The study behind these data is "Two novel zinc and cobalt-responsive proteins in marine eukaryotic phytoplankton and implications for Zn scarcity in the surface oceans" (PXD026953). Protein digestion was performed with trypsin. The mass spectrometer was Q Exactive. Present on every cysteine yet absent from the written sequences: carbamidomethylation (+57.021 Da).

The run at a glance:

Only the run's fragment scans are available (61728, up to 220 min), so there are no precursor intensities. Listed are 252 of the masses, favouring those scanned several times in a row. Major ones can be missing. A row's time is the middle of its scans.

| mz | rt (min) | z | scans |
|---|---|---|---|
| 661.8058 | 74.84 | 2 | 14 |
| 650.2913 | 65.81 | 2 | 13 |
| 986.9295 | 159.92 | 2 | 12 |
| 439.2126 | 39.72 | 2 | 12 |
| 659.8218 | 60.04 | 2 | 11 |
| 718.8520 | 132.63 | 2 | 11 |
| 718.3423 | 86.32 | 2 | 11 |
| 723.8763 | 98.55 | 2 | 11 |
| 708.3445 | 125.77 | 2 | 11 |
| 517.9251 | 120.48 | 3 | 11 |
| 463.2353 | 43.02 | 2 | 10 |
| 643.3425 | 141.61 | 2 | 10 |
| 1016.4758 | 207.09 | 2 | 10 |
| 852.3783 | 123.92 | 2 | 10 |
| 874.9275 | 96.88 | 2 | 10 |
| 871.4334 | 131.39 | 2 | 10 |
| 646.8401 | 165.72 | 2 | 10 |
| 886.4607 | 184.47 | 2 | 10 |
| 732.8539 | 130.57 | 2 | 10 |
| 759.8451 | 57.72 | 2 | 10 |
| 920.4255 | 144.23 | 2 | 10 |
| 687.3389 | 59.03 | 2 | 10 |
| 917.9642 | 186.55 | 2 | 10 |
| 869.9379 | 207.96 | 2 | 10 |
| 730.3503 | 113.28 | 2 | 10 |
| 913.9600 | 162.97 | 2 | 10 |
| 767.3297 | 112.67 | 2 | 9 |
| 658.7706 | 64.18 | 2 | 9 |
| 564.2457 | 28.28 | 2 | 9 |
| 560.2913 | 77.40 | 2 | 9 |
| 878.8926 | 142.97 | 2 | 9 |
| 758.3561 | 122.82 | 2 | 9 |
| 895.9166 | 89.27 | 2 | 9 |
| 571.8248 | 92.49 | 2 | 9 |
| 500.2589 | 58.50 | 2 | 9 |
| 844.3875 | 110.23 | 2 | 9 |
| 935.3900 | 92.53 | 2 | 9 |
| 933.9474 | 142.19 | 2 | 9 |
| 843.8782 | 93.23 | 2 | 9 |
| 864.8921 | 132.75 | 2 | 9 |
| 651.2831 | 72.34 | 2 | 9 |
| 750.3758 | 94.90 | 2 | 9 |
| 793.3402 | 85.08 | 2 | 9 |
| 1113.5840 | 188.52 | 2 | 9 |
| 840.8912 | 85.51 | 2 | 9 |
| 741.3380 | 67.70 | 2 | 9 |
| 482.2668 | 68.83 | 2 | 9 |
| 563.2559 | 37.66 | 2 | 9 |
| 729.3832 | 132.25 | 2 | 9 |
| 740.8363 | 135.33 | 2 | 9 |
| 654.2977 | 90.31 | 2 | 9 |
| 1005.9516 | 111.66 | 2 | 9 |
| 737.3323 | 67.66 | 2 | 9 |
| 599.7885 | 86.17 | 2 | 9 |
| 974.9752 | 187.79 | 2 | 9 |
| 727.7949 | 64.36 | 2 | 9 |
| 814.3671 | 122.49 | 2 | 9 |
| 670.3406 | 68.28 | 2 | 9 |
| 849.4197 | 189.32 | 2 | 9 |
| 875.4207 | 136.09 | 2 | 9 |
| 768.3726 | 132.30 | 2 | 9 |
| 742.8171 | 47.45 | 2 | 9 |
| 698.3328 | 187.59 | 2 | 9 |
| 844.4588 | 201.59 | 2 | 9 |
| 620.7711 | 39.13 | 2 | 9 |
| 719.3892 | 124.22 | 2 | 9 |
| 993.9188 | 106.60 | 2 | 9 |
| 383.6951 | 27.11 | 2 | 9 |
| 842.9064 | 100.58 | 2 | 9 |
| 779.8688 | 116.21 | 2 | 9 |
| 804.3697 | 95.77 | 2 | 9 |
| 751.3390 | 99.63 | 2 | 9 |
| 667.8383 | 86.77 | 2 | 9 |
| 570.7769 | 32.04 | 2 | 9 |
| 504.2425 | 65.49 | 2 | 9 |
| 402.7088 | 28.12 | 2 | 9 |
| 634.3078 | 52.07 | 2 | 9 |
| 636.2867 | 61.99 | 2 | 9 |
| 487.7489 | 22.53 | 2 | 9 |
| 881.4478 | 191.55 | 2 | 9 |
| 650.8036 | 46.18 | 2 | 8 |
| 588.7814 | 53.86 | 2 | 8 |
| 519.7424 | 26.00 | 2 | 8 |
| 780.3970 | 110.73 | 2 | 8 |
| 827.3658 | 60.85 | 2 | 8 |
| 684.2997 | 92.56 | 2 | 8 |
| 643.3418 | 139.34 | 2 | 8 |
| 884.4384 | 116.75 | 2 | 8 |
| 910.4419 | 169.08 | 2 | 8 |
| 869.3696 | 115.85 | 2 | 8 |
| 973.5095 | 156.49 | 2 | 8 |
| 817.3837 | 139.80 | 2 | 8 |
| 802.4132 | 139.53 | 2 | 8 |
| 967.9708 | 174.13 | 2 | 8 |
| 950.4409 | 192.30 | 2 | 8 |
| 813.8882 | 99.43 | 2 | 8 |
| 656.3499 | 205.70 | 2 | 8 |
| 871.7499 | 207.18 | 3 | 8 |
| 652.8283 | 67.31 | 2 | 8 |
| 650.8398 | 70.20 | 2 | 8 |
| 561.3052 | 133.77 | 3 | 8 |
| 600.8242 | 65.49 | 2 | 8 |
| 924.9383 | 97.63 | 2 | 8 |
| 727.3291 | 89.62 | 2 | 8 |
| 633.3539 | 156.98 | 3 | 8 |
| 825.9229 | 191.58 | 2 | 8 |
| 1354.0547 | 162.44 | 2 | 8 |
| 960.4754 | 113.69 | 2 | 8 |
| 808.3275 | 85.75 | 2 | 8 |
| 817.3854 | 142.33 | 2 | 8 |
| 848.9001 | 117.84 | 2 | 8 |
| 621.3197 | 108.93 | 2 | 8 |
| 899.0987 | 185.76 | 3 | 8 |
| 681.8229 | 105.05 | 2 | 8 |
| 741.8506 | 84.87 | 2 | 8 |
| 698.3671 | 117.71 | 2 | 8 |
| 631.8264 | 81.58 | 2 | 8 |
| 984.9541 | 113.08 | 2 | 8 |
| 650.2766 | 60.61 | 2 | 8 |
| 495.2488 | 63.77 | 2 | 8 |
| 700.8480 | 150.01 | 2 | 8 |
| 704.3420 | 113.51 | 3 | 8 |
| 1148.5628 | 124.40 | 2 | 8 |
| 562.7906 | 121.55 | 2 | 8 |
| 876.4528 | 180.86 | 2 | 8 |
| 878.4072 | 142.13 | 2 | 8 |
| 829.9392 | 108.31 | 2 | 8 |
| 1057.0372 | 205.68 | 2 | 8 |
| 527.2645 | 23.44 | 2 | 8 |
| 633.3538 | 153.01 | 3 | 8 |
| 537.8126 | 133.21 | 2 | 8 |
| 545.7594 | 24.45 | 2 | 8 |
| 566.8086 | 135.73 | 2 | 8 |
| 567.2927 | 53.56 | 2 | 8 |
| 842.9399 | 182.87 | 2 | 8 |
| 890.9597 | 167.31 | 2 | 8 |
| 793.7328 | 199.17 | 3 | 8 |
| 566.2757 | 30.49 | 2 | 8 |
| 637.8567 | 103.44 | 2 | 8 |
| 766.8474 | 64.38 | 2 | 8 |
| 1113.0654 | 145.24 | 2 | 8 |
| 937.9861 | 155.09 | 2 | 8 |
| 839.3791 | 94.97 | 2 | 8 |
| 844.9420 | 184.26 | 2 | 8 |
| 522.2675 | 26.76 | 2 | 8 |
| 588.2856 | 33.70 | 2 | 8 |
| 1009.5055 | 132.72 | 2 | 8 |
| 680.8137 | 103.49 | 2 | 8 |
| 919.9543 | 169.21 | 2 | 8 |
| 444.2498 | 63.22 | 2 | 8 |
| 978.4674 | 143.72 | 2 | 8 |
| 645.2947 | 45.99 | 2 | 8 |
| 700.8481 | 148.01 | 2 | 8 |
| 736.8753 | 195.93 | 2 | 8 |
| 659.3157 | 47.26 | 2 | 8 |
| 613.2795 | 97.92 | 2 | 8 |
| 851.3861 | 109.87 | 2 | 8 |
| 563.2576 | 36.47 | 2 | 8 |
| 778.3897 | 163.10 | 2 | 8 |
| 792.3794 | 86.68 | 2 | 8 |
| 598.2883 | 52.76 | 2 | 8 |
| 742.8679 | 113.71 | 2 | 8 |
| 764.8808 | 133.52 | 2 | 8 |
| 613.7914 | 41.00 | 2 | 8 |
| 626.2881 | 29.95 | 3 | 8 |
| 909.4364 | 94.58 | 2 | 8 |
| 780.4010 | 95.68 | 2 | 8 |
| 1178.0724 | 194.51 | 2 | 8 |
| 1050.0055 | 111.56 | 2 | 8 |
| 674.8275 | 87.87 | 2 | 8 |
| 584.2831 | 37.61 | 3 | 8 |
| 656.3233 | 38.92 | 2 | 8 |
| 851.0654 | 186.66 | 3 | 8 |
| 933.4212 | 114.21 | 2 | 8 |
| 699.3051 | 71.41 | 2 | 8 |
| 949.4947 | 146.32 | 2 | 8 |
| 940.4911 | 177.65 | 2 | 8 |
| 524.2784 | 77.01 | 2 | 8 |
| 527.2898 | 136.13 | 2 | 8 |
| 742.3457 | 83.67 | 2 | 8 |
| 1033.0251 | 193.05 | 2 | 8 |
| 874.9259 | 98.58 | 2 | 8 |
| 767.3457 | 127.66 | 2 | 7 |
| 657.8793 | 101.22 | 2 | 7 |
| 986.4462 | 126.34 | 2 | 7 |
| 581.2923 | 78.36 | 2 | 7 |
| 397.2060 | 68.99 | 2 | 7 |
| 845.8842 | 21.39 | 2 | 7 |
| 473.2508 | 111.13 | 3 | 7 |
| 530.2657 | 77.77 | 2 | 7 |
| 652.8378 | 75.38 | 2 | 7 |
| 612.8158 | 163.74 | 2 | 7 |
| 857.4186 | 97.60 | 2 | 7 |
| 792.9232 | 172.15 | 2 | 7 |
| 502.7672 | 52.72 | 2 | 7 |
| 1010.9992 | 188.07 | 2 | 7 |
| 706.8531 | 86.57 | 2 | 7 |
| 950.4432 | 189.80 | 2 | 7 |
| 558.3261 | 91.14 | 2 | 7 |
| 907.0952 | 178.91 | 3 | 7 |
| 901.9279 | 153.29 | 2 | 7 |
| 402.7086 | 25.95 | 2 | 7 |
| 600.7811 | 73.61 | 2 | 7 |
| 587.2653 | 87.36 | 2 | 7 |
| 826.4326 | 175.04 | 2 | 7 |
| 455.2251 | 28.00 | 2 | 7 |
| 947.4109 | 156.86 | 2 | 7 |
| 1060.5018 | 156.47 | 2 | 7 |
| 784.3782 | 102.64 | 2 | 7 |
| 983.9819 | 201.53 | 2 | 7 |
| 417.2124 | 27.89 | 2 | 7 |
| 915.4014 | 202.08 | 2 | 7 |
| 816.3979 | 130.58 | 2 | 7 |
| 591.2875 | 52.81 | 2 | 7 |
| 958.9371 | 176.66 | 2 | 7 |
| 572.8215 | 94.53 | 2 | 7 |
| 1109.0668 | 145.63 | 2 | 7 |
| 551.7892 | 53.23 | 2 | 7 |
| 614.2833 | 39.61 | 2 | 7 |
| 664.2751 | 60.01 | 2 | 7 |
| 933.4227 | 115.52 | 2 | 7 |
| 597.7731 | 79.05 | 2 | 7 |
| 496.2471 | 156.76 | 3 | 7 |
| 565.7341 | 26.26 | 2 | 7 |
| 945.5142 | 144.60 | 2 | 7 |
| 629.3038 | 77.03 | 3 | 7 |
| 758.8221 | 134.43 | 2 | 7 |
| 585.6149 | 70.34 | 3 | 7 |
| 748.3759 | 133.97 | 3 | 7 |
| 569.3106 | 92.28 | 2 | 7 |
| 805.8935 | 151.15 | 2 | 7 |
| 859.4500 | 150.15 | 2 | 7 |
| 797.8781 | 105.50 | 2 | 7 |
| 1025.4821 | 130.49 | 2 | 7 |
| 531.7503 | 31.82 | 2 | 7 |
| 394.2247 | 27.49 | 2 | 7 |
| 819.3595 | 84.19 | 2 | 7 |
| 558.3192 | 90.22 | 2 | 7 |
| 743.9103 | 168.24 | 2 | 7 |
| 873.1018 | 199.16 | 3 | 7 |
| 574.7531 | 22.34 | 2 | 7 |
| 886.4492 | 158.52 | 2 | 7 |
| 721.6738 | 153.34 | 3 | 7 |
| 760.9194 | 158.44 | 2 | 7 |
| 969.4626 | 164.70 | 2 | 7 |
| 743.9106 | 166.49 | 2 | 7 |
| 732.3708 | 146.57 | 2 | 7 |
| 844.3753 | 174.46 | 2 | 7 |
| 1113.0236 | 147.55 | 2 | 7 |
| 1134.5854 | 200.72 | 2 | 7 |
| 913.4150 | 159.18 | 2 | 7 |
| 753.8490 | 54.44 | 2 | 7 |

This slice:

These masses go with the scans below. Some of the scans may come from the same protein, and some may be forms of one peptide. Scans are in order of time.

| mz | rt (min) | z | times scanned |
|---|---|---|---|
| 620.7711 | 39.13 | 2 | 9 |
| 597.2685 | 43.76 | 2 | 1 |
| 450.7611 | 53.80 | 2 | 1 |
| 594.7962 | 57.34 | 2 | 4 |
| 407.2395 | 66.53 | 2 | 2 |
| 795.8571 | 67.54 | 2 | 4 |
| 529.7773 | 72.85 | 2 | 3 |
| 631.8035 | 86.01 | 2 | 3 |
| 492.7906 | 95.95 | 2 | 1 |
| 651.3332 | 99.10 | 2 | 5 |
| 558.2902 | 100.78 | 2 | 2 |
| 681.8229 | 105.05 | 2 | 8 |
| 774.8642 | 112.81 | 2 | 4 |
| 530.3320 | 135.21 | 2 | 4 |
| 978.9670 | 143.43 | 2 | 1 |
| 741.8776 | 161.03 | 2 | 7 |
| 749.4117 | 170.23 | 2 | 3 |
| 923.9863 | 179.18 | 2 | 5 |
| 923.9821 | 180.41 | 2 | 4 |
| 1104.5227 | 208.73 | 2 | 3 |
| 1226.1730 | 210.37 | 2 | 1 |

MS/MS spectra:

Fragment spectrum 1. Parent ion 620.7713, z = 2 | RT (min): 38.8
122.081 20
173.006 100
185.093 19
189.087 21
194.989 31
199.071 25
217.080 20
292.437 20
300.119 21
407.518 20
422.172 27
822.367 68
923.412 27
Peaks accounted for: a2 at 189.087 | b2-18 at 199.071 | b2 at 217.080 | b3-18 at 300.119 | y3 at 422.172 | y7 at 822.367 | y8 at 923.412
Putative peptide: DTTTGETLCDK
Posterior probability: 90%
From: Elongation factor G, mitochondrial (THAPSDRAFT_25629, B8CET1, Thalassiosira pseudonana)

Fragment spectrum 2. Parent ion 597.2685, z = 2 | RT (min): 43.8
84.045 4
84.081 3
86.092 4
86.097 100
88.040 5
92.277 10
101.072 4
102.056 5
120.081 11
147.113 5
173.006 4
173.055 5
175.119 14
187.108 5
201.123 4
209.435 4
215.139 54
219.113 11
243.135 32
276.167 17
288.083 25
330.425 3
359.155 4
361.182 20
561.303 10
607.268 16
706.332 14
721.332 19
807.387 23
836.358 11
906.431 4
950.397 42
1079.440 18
Peaks accounted for: imm D at 88.040 | b2 at 173.055 | y1 at 175.119 | y2 at 276.167 | b3 at 288.083 | y5 at 607.268 | y6 at 706.332 | y7 at 807.387
Putative peptide: GDDVTVTDDTR
Posterior probability: 99%
From: Phosphoglycerate kinase (PGK1, B8BXW2, Thalassiosira pseudonana)
Likely co-fragmented peptide: IENDCSIGER, charge 2, m/z 596.77; its peaks: b2 at 243.135 | y3 at 361.182 | y6 at 721.332 | y7 at 836.358 | y8 at 950.397 | y9 at 1079.440

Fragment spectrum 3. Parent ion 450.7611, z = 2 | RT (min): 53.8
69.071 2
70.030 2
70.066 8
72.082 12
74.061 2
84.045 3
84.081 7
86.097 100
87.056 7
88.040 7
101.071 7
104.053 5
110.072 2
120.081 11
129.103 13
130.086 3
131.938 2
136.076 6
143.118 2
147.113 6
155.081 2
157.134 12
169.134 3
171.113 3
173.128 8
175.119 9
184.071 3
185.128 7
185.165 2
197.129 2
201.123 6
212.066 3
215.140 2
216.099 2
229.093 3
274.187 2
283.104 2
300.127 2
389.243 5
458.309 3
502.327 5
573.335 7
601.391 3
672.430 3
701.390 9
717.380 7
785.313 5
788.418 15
Peaks accounted for: imm V at 72.082 | imm E-18 at 84.045 | imm K-17 at 84.081 | imm L/I at 86.097 | a1 at 87.056 | y1-18 at 129.103 | y1-17 at 130.086 | int. AV-28 at 143.118 | y1 at 147.113 | int. AV at 171.113 | b2-17 at 212.066 | b2 at 229.093 | b3-17 at 283.104 | b3 at 300.127 | y3 at 389.243 | y4 at 502.327 | y5 at 601.391 | y6 at 672.430
Putative peptide: NNAVILEK
Posterior probability: 98%
From: Elongation factor G, mitochondrial (THAPSDRAFT_25629, B8CET1, Thalassiosira pseudonana)

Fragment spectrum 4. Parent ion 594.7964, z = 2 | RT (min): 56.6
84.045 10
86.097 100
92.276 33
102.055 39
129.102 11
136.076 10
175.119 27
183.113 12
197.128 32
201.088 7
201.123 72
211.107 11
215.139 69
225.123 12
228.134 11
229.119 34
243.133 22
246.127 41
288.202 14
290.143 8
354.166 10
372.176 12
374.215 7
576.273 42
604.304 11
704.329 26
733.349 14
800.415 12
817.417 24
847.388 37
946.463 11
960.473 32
Peaks accounted for: imm E-18 at 84.045 | imm L/I at 86.097 | a1 at 102.055 | y1 at 175.119 | a2 at 201.123 | b2-18 at 211.107 | int. LN at 228.134 | b2 at 229.119 | y2 at 290.143 | y5 at 604.304 | y6 at 733.349 | y7 at 847.388 | y8 at 960.473
Putative peptide: EVLNENTVDR
Posterior probability: 99%
From: Glycoside hydrolase family 5 domain-containing protein (THAPSDRAFT_25507, B8LDK2, Thalassiosira pseudonana)

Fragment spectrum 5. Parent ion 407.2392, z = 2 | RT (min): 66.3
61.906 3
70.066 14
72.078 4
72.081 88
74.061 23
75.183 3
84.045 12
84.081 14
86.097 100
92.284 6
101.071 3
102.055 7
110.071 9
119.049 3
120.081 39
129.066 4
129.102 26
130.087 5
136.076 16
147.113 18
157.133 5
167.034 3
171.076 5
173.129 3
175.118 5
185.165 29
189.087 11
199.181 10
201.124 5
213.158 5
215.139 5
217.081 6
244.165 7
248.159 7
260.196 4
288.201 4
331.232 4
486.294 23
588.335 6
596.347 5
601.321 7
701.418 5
Peaks accounted for: imm P at 70.066 | imm V at 72.081 | imm E-18 at 84.045 | imm K-17 at 84.081 | imm L/I at 86.097 | imm E at 102.055 | y1-18 at 129.102 | y1-17 at 130.087 | y1 at 147.113 | a2 at 185.165 | b2 at 213.158 | y2 at 260.196 | y4 at 486.294 | y5 at 601.321
Putative peptide: VLDPELK
Posterior probability: 85%
From: Phosphoglycerate kinase (PGK5, B8LCF8, Thalassiosira pseudonana)

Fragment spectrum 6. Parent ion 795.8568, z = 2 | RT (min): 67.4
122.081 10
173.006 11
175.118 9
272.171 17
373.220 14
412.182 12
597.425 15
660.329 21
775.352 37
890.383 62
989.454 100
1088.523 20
Peaks accounted for: y1 at 175.118 | y2 at 272.171 | y3 at 373.220 | y6 at 660.329 | y7 at 775.352 | y8 at 890.383 | y9 at 989.454 | y10 at 1088.523
Putative peptide: LDNCVVDDGTETPR
Posterior probability: 99%
From: Glycoside hydrolase family 5 domain-containing protein (THAPSDRAFT_25507, B8LDK2, Thalassiosira pseudonana)

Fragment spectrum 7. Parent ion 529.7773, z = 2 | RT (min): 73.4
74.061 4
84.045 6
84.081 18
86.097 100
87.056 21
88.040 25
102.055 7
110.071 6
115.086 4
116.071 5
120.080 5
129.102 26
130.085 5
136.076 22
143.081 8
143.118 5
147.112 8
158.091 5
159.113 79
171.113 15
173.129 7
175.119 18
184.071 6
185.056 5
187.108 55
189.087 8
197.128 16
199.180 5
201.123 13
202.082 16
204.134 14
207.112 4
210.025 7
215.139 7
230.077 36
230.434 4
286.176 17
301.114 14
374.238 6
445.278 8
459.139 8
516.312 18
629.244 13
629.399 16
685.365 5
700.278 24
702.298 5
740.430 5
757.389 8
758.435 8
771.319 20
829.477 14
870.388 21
Peaks accounted for: imm E-18 at 84.045 | imm K-17 at 84.081 | imm L/I at 86.097 | a1 at 87.056 | imm D at 88.040 | imm E at 102.055 | int. AA-28 at 115.086 | y1-18 at 129.102 | y1-17 at 130.085 | int. AA at 143.081 | int. GL-28 at 143.118 | y1 at 147.112 | int. GL at 171.113 | y2-17 at 187.108 | a2 at 202.082 | y2 at 204.134 | b2 at 230.077 | b3 at 301.114 | y4 at 374.238 | y5 at 445.278 | y6 at 516.312 | y7 at 629.399 | y8-18 at 740.430 | y8 at 758.435 | y9 at 829.477
Putative peptide: NDAELAAGLGK
Posterior probability: 99%
From: Phosphoglycerate kinase (PGK1, B8BXW2, Thalassiosira pseudonana)

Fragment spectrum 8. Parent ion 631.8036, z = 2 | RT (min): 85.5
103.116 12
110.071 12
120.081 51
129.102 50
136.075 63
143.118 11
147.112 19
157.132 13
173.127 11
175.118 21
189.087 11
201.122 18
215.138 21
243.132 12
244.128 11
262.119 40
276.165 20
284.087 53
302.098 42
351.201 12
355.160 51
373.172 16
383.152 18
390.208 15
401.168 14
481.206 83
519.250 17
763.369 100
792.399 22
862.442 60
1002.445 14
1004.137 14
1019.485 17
Peaks accounted for: y1 at 175.118 | y2 at 276.165 | b3-18 at 284.087 | b3 at 302.098 | a4 at 373.172 | b4-18 at 383.152 | y3 at 390.208 | b4 at 401.168 | y4 at 519.250 | y6 at 763.369 | y7 at 862.442
Putative peptide: EGDVVMLENTR
Posterior probability: 99%
From: Phosphoglycerate kinase (PGK3, B8LCH6, Thalassiosira pseudonana)

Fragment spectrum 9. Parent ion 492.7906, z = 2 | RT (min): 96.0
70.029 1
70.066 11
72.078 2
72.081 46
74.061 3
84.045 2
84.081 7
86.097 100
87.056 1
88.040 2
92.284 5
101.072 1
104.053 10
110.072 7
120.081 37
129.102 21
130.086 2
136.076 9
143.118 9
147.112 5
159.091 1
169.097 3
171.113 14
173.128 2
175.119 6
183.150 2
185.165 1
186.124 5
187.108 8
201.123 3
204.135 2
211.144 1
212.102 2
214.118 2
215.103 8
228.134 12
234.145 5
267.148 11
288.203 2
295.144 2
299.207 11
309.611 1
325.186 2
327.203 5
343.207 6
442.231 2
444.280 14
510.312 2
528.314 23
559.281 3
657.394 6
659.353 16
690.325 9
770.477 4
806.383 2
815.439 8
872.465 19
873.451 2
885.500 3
Peaks accounted for: imm P at 70.066 | imm V at 72.081 | imm K-17 at 84.081 | imm L/I at 86.097 | imm N at 87.056 | imm D at 88.040 | y1-18 at 129.102 | y1-17 at 130.086 | y1 at 147.112 | int. LS-28 at 173.128 | int. PL-28 at 183.150 | int. NV-28 at 186.124 | a2 at 187.108 | int. LS at 201.123 | int. PL at 211.144 | int. NV at 214.118 | b2 at 215.103 | y2 at 234.145 | b4 at 442.231 | y4 at 444.280 | y6 at 657.394 | y7 at 770.477 | y8 at 885.500
Putative peptide: VDLNVPLSK
Posterior probability: 99%
From: Phosphoglycerate kinase (PGK1, B8BXW2, Thalassiosira pseudonana)
Likely co-fragmented peptide: LGGVMPNLGK, charge 2, m/z 493.28; its peaks: b2 at 171.113 | y2 at 204.135 | b3 at 228.134 | b4 at 327.203 | y5 at 528.314 | y6 at 659.353 | y8 at 815.439 | y9 at 872.465

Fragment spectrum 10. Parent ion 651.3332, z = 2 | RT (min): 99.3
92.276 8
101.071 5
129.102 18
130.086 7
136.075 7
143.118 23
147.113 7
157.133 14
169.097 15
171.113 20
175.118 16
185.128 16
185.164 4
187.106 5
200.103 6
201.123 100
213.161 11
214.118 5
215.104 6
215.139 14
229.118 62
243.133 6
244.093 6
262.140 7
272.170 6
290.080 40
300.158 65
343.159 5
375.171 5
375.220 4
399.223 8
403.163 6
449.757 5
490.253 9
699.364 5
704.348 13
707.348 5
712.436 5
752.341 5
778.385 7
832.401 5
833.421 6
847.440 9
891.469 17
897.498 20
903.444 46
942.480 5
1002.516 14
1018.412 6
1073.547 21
Peaks accounted for: imm Q at 101.071 | y1-18 at 129.102 | y1-17 at 130.086 | int. AV-28 at 143.118 | y1 at 147.113 | int. IA-28 at 157.133 | int. AV at 171.113 | int. IA at 185.128 | int. DV-28 at 187.106 | int. AQ at 200.103 | a2 at 201.123 | int. DV at 215.104 | b2 at 229.118 | int. QD at 244.093 | y2 at 262.140 | b3 at 300.158 | int. QDV at 343.159 | y3 at 375.220 | b4 at 399.223 | y4 at 490.253 | y6 at 704.348 | y7 at 832.401 | y8 at 903.444 | y9 at 1002.516 | y10 at 1073.547
Putative peptide: DIAVAQDVDLDK
Posterior probability: 99%
From: Elongation factor G, mitochondrial (THAPSDRAFT_25629, B8CET1, Thalassiosira pseudonana)

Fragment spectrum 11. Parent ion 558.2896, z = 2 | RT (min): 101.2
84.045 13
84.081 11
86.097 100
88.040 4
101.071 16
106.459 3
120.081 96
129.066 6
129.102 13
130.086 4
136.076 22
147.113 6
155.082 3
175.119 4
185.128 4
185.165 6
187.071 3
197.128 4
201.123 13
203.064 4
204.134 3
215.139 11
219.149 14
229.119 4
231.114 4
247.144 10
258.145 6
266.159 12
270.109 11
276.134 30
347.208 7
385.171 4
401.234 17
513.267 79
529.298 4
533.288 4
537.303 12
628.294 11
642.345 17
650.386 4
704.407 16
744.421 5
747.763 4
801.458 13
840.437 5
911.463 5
Peaks accounted for: imm K-17 at 84.081 | imm L/I at 86.097 | imm D at 88.040 | a2 at 101.071 | imm F at 120.081 | b2 at 129.066 | y1-18 at 129.102 | y1-17 at 130.086 | y1 at 147.113 | int. LD-28 at 201.123 | y2 at 204.134 | int. FV-28 at 219.149 | int. LD at 229.119 | int. FV at 247.144 | int. PDG at 270.109 | b3 at 276.134 | y5 at 513.267 | y6 at 628.294
Putative peptide: GAFVLDPPDGK
Posterior probability: 99%
From: Glycoside hydrolase family 5 domain-containing protein (THAPSDRAFT_25507, B8LDK2, Thalassiosira pseudonana)

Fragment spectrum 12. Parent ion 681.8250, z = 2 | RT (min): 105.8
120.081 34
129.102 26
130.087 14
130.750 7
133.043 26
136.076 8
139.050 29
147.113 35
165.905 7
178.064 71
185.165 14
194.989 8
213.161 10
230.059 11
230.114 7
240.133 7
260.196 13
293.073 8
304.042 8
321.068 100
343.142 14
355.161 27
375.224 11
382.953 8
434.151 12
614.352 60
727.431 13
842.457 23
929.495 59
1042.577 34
Peaks accounted for: y1-18 at 129.102 | y1-17 at 130.087 | a1 at 133.043 | y1 at 147.113 | int. PAA at 240.133 | y2 at 260.196 | a2 at 293.073 | b2 at 321.068 | int. PAAD at 355.161 | y3 at 375.224 | b3 at 434.151 | y6 at 614.352 | y7 at 727.431 | y8 at 842.457 | y9 at 929.495 | y10 at 1042.577
Putative peptide: CCISDLPAADLK
Posterior probability: 99%
From: Phosphoglycerate kinase (PGK3, B8LCH6, Thalassiosira pseudonana)

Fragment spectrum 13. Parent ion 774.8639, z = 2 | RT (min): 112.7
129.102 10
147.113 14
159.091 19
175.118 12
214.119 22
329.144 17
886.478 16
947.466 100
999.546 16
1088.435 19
Peaks accounted for: y1-18 at 129.102 | y1 at 147.113 | b2 at 214.119 | b3 at 329.144 | y9 at 947.466
Putative peptide: VNDCIGEEVESVAK
Posterior probability: 90%
From: Phosphoglycerate kinase (PGK1, B8BXW2, Thalassiosira pseudonana)

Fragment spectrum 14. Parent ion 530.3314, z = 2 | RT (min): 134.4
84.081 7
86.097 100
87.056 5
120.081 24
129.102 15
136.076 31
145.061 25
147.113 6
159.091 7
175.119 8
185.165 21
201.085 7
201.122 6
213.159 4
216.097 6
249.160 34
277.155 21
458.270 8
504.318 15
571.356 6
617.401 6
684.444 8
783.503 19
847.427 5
Peaks accounted for: imm L/I at 86.097 | imm Y at 136.076 | y1 at 175.119 | int. IV-28 at 185.165 | int. IV at 213.159 | a2 at 249.160 | b2 at 277.155 | y4 at 458.270 | y5 at 571.356 | y6 at 684.444 | y7 at 783.503
Putative peptide: YIVILPVSR
Posterior probability: 99%
From: PDZ domain-containing protein (THAPSDRAFT_10189, B8CDH9, Thalassiosira pseudonana)

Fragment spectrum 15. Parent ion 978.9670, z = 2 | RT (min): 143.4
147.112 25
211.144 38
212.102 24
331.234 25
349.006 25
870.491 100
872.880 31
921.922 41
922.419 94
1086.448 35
Peaks accounted for: y1 at 147.112 | b2 at 211.144 | y3 at 331.234 | y8 at 870.491 | y16^2+ at 921.922 | y16^2+ iso1 at 922.419 | b9 at 1086.448
Putative peptide: IPLDECNDEPLVDDALK with an M+1 precursor
Posterior probability: 90%
From: Elongation factor G, mitochondrial (THAPSDRAFT_25629, B8CET1, Thalassiosira pseudonana)

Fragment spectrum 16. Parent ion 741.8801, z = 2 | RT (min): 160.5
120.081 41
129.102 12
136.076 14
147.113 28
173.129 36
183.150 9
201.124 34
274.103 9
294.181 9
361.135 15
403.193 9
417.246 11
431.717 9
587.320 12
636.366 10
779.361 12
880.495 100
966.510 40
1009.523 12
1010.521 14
Peaks accounted for: imm F at 120.081 | y1-18 at 129.102 | y1 at 147.113 | a2 at 173.129 | b2 at 201.124 | int. SDA at 274.103 | y2 at 294.181 | int. SSDA at 361.135 | int. PFSALA at 587.320 | y6 at 636.366 | y8 at 880.495
Putative peptide: LSSDAEPFSALAFK
Posterior probability: 90%
From: Elongation factor G, mitochondrial (THAPSDRAFT_25629, B8CET1, Thalassiosira pseudonana)

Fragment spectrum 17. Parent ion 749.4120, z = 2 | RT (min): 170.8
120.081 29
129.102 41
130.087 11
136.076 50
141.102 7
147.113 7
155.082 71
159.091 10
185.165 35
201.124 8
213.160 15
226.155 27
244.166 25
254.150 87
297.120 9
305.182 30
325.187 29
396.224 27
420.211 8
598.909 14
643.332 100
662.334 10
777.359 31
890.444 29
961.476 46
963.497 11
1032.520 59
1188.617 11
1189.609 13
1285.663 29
Peaks accounted for: y1-18 at 129.102 | y1-17 at 130.087 | y1 at 147.113 | int. PG at 155.082 | a2 at 185.165 | b2 at 213.160 | int. PGV at 254.150 | y3 at 305.182 | int. PGVA at 325.187 | int. PGVAA at 396.224 | y4 at 420.211 | y13^2+ at 643.332 | y6 at 662.334 | y7 at 777.359 | y8 at 890.444 | y9 at 961.476 | y10 at 1032.520 | y12 at 1188.617 | y13 at 1285.663
Putative peptide: VLPGVAALDEIDGTK
Posterior probability: 99%
From: Phosphoglycerate kinase (PGK3, B8LCH6, Thalassiosira pseudonana)

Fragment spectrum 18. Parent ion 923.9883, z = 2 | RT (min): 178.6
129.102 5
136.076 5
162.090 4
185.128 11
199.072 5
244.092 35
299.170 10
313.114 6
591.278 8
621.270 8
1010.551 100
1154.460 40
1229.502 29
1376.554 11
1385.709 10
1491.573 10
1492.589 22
Peaks accounted for: y1-18 at 129.102 | imm Y at 136.076 | b2 at 185.128 | b3 at 299.170 | b5 at 591.278 | y9 at 1010.551
Putative peptide: LANYEFVPPNIEAELK
Posterior probability: 90%
From: Elongation factor G, mitochondrial (THAPSDRAFT_25629, B8CET1, Thalassiosira pseudonana)

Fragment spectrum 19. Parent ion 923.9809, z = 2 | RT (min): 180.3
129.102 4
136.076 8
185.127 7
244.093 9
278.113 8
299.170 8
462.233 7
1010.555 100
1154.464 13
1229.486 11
Same precursor as scan 18, but 2 min later. Recurring here: that scan's b2, b3 and y9.
Peaks accounted for: y1-18 at 129.102 | imm Y at 136.076 | b2 at 185.127 | int. NY at 278.113 | b3 at 299.170 | b4 at 462.233 | y9 at 1010.555
Putative peptide: LANYEFVPPNIEAELK
Posterior probability: 90%
From: Elongation factor G, mitochondrial (THAPSDRAFT_25629, B8CET1, Thalassiosira pseudonana)

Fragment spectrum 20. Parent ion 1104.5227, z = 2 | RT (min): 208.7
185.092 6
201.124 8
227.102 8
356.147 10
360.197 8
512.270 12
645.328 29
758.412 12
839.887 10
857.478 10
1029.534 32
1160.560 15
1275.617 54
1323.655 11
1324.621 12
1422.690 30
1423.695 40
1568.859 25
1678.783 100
Peaks accounted for: int. PE at 227.102 | y3 at 360.197 | b5-18 at 512.270 | y6 at 645.328 | y7 at 758.412 | y15^2+ at 839.887 | y8 at 857.478 | y10 at 1029.534 | y11 at 1160.560 | y15 at 1678.783
Putative peptide: VDITTPEEYMGDVLGDINAR
Posterior probability: 90%
From: Elongation factor G, mitochondrial (THAPSDRAFT_25629, B8CET1, Thalassiosira pseudonana)

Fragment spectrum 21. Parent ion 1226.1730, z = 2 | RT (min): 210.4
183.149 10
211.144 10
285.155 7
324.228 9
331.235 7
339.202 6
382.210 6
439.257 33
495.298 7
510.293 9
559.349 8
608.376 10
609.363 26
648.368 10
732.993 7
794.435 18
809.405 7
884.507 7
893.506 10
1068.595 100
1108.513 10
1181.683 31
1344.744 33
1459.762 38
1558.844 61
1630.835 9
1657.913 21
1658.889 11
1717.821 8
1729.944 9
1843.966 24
Peaks accounted for: int. PL-28 at 183.149 | int. PL at 211.144 | b3 at 285.155 | int. PLL at 324.228 | y3 at 331.235 | int. QPL at 339.202 | b4 at 382.210 | int. PLLD at 439.257 | b5 at 495.298 | int. PLLDA at 510.293 | y5 at 559.349 | b6 at 608.376 | int. PLLDAV at 609.363 | b8 at 794.435 | y8 at 884.507 | b9 at 893.506 | y10 at 1068.595 | y11 at 1181.683 | y12 at 1344.744 | y13 at 1459.762 | y14 at 1558.844 | y15 at 1657.913 | y17 at 1843.966
Putative peptide: GVQPLLDAVVDYLPSPVEVEAIK
Posterior probability: 99%
From: Elongation factor G, mitochondrial (THAPSDRAFT_25629, B8CET1, Thalassiosira pseudonana)

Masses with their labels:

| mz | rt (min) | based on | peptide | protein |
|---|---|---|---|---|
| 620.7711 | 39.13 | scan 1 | DTTTGETLCDK | Elongation factor G, mitochondrial (B8CET1) |
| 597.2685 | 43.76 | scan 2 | GDDVTVTDDTR | PGK1 |
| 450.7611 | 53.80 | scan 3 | NNAVILEK | Elongation factor G, mitochondrial (B8CET1) |
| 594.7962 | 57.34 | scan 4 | EVLNENTVDR | Glycoside hydrolase family 5 domain-containing protein (B8LDK2) |
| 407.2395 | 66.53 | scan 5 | VLDPELK | PGK5 |
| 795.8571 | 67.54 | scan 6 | LDNCVVDDGTETPR | Glycoside hydrolase family 5 domain-containing protein (B8LDK2) |
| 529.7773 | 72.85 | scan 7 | NDAELAAGLGK | PGK1 |
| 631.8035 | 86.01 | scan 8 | EGDVVMLENTR | PGK3 |
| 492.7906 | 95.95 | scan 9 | VDLNVPLSK | PGK1 |
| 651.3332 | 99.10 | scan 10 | DIAVAQDVDLDK | Elongation factor G, mitochondrial (B8CET1) |
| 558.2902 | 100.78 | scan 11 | GAFVLDPPDGK | Glycoside hydrolase family 5 domain-containing protein (B8LDK2) |
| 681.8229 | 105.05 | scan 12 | CCISDLPAADLK | PGK3 |
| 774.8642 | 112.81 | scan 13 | VNDCIGEEVESVAK | PGK1 |
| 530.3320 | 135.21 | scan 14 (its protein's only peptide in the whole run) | YIVILPVSR | PDZ domain-containing protein (B8CDH9) (rests on one peptide) |
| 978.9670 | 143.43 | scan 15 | IPLDECNDEPLVDDALK with an M+1 precursor | Elongation factor G, mitochondrial (B8CET1) |
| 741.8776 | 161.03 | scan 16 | LSSDAEPFSALAFK | Elongation factor G, mitochondrial (B8CET1) |
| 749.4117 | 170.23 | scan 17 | VLPGVAALDEIDGTK | PGK3 |
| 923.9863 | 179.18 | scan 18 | LANYEFVPPNIEAELK | Elongation factor G, mitochondrial (B8CET1) |
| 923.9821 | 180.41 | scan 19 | LANYEFVPPNIEAELK | Elongation factor G, mitochondrial (B8CET1) |
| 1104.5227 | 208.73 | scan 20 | VDITTPEEYMGDVLGDINAR | Elongation factor G, mitochondrial (B8CET1) |
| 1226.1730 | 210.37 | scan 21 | GVQPLLDAVVDYLPSPVEVEAIK | Elongation factor G, mitochondrial (B8CET1) |

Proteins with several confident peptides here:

- Scans 1, 3, 10, 15, 16, 18, 19, 20 and 21: 8 peptides of Elongation factor G, mitochondrial (THAPSDRAFT_25629, B8CET1, Thalassiosira pseudonana). These scans cover residues 64-75, 277-293, 355-377, 390-403, 470-488, 700-719 and 765-780 of its 790 residues.
- Scans 2, 7, 9 and 13: 4 peptides of Phosphoglycerate kinase (PGK1, B8BXW2, Thalassiosira pseudonana). These scans cover residues 3-22, 80-93 and 115-125 of its 386 residues.
- Scans 4, 6 and 11: 3 peptides of Glycoside hydrolase family 5 domain-containing protein (THAPSDRAFT_25507, B8LDK2, Thalassiosira pseudonana). These scans cover residues 13-22, 40-50 and 125-138 of its 565 residues.
- Scans 8, 12 and 17: 3 peptides of Phosphoglycerate kinase (PGK3, B8LCH6, Thalassiosira pseudonana). These scans cover residues 5-16, 112-122 and 392-406 of its 406 residues.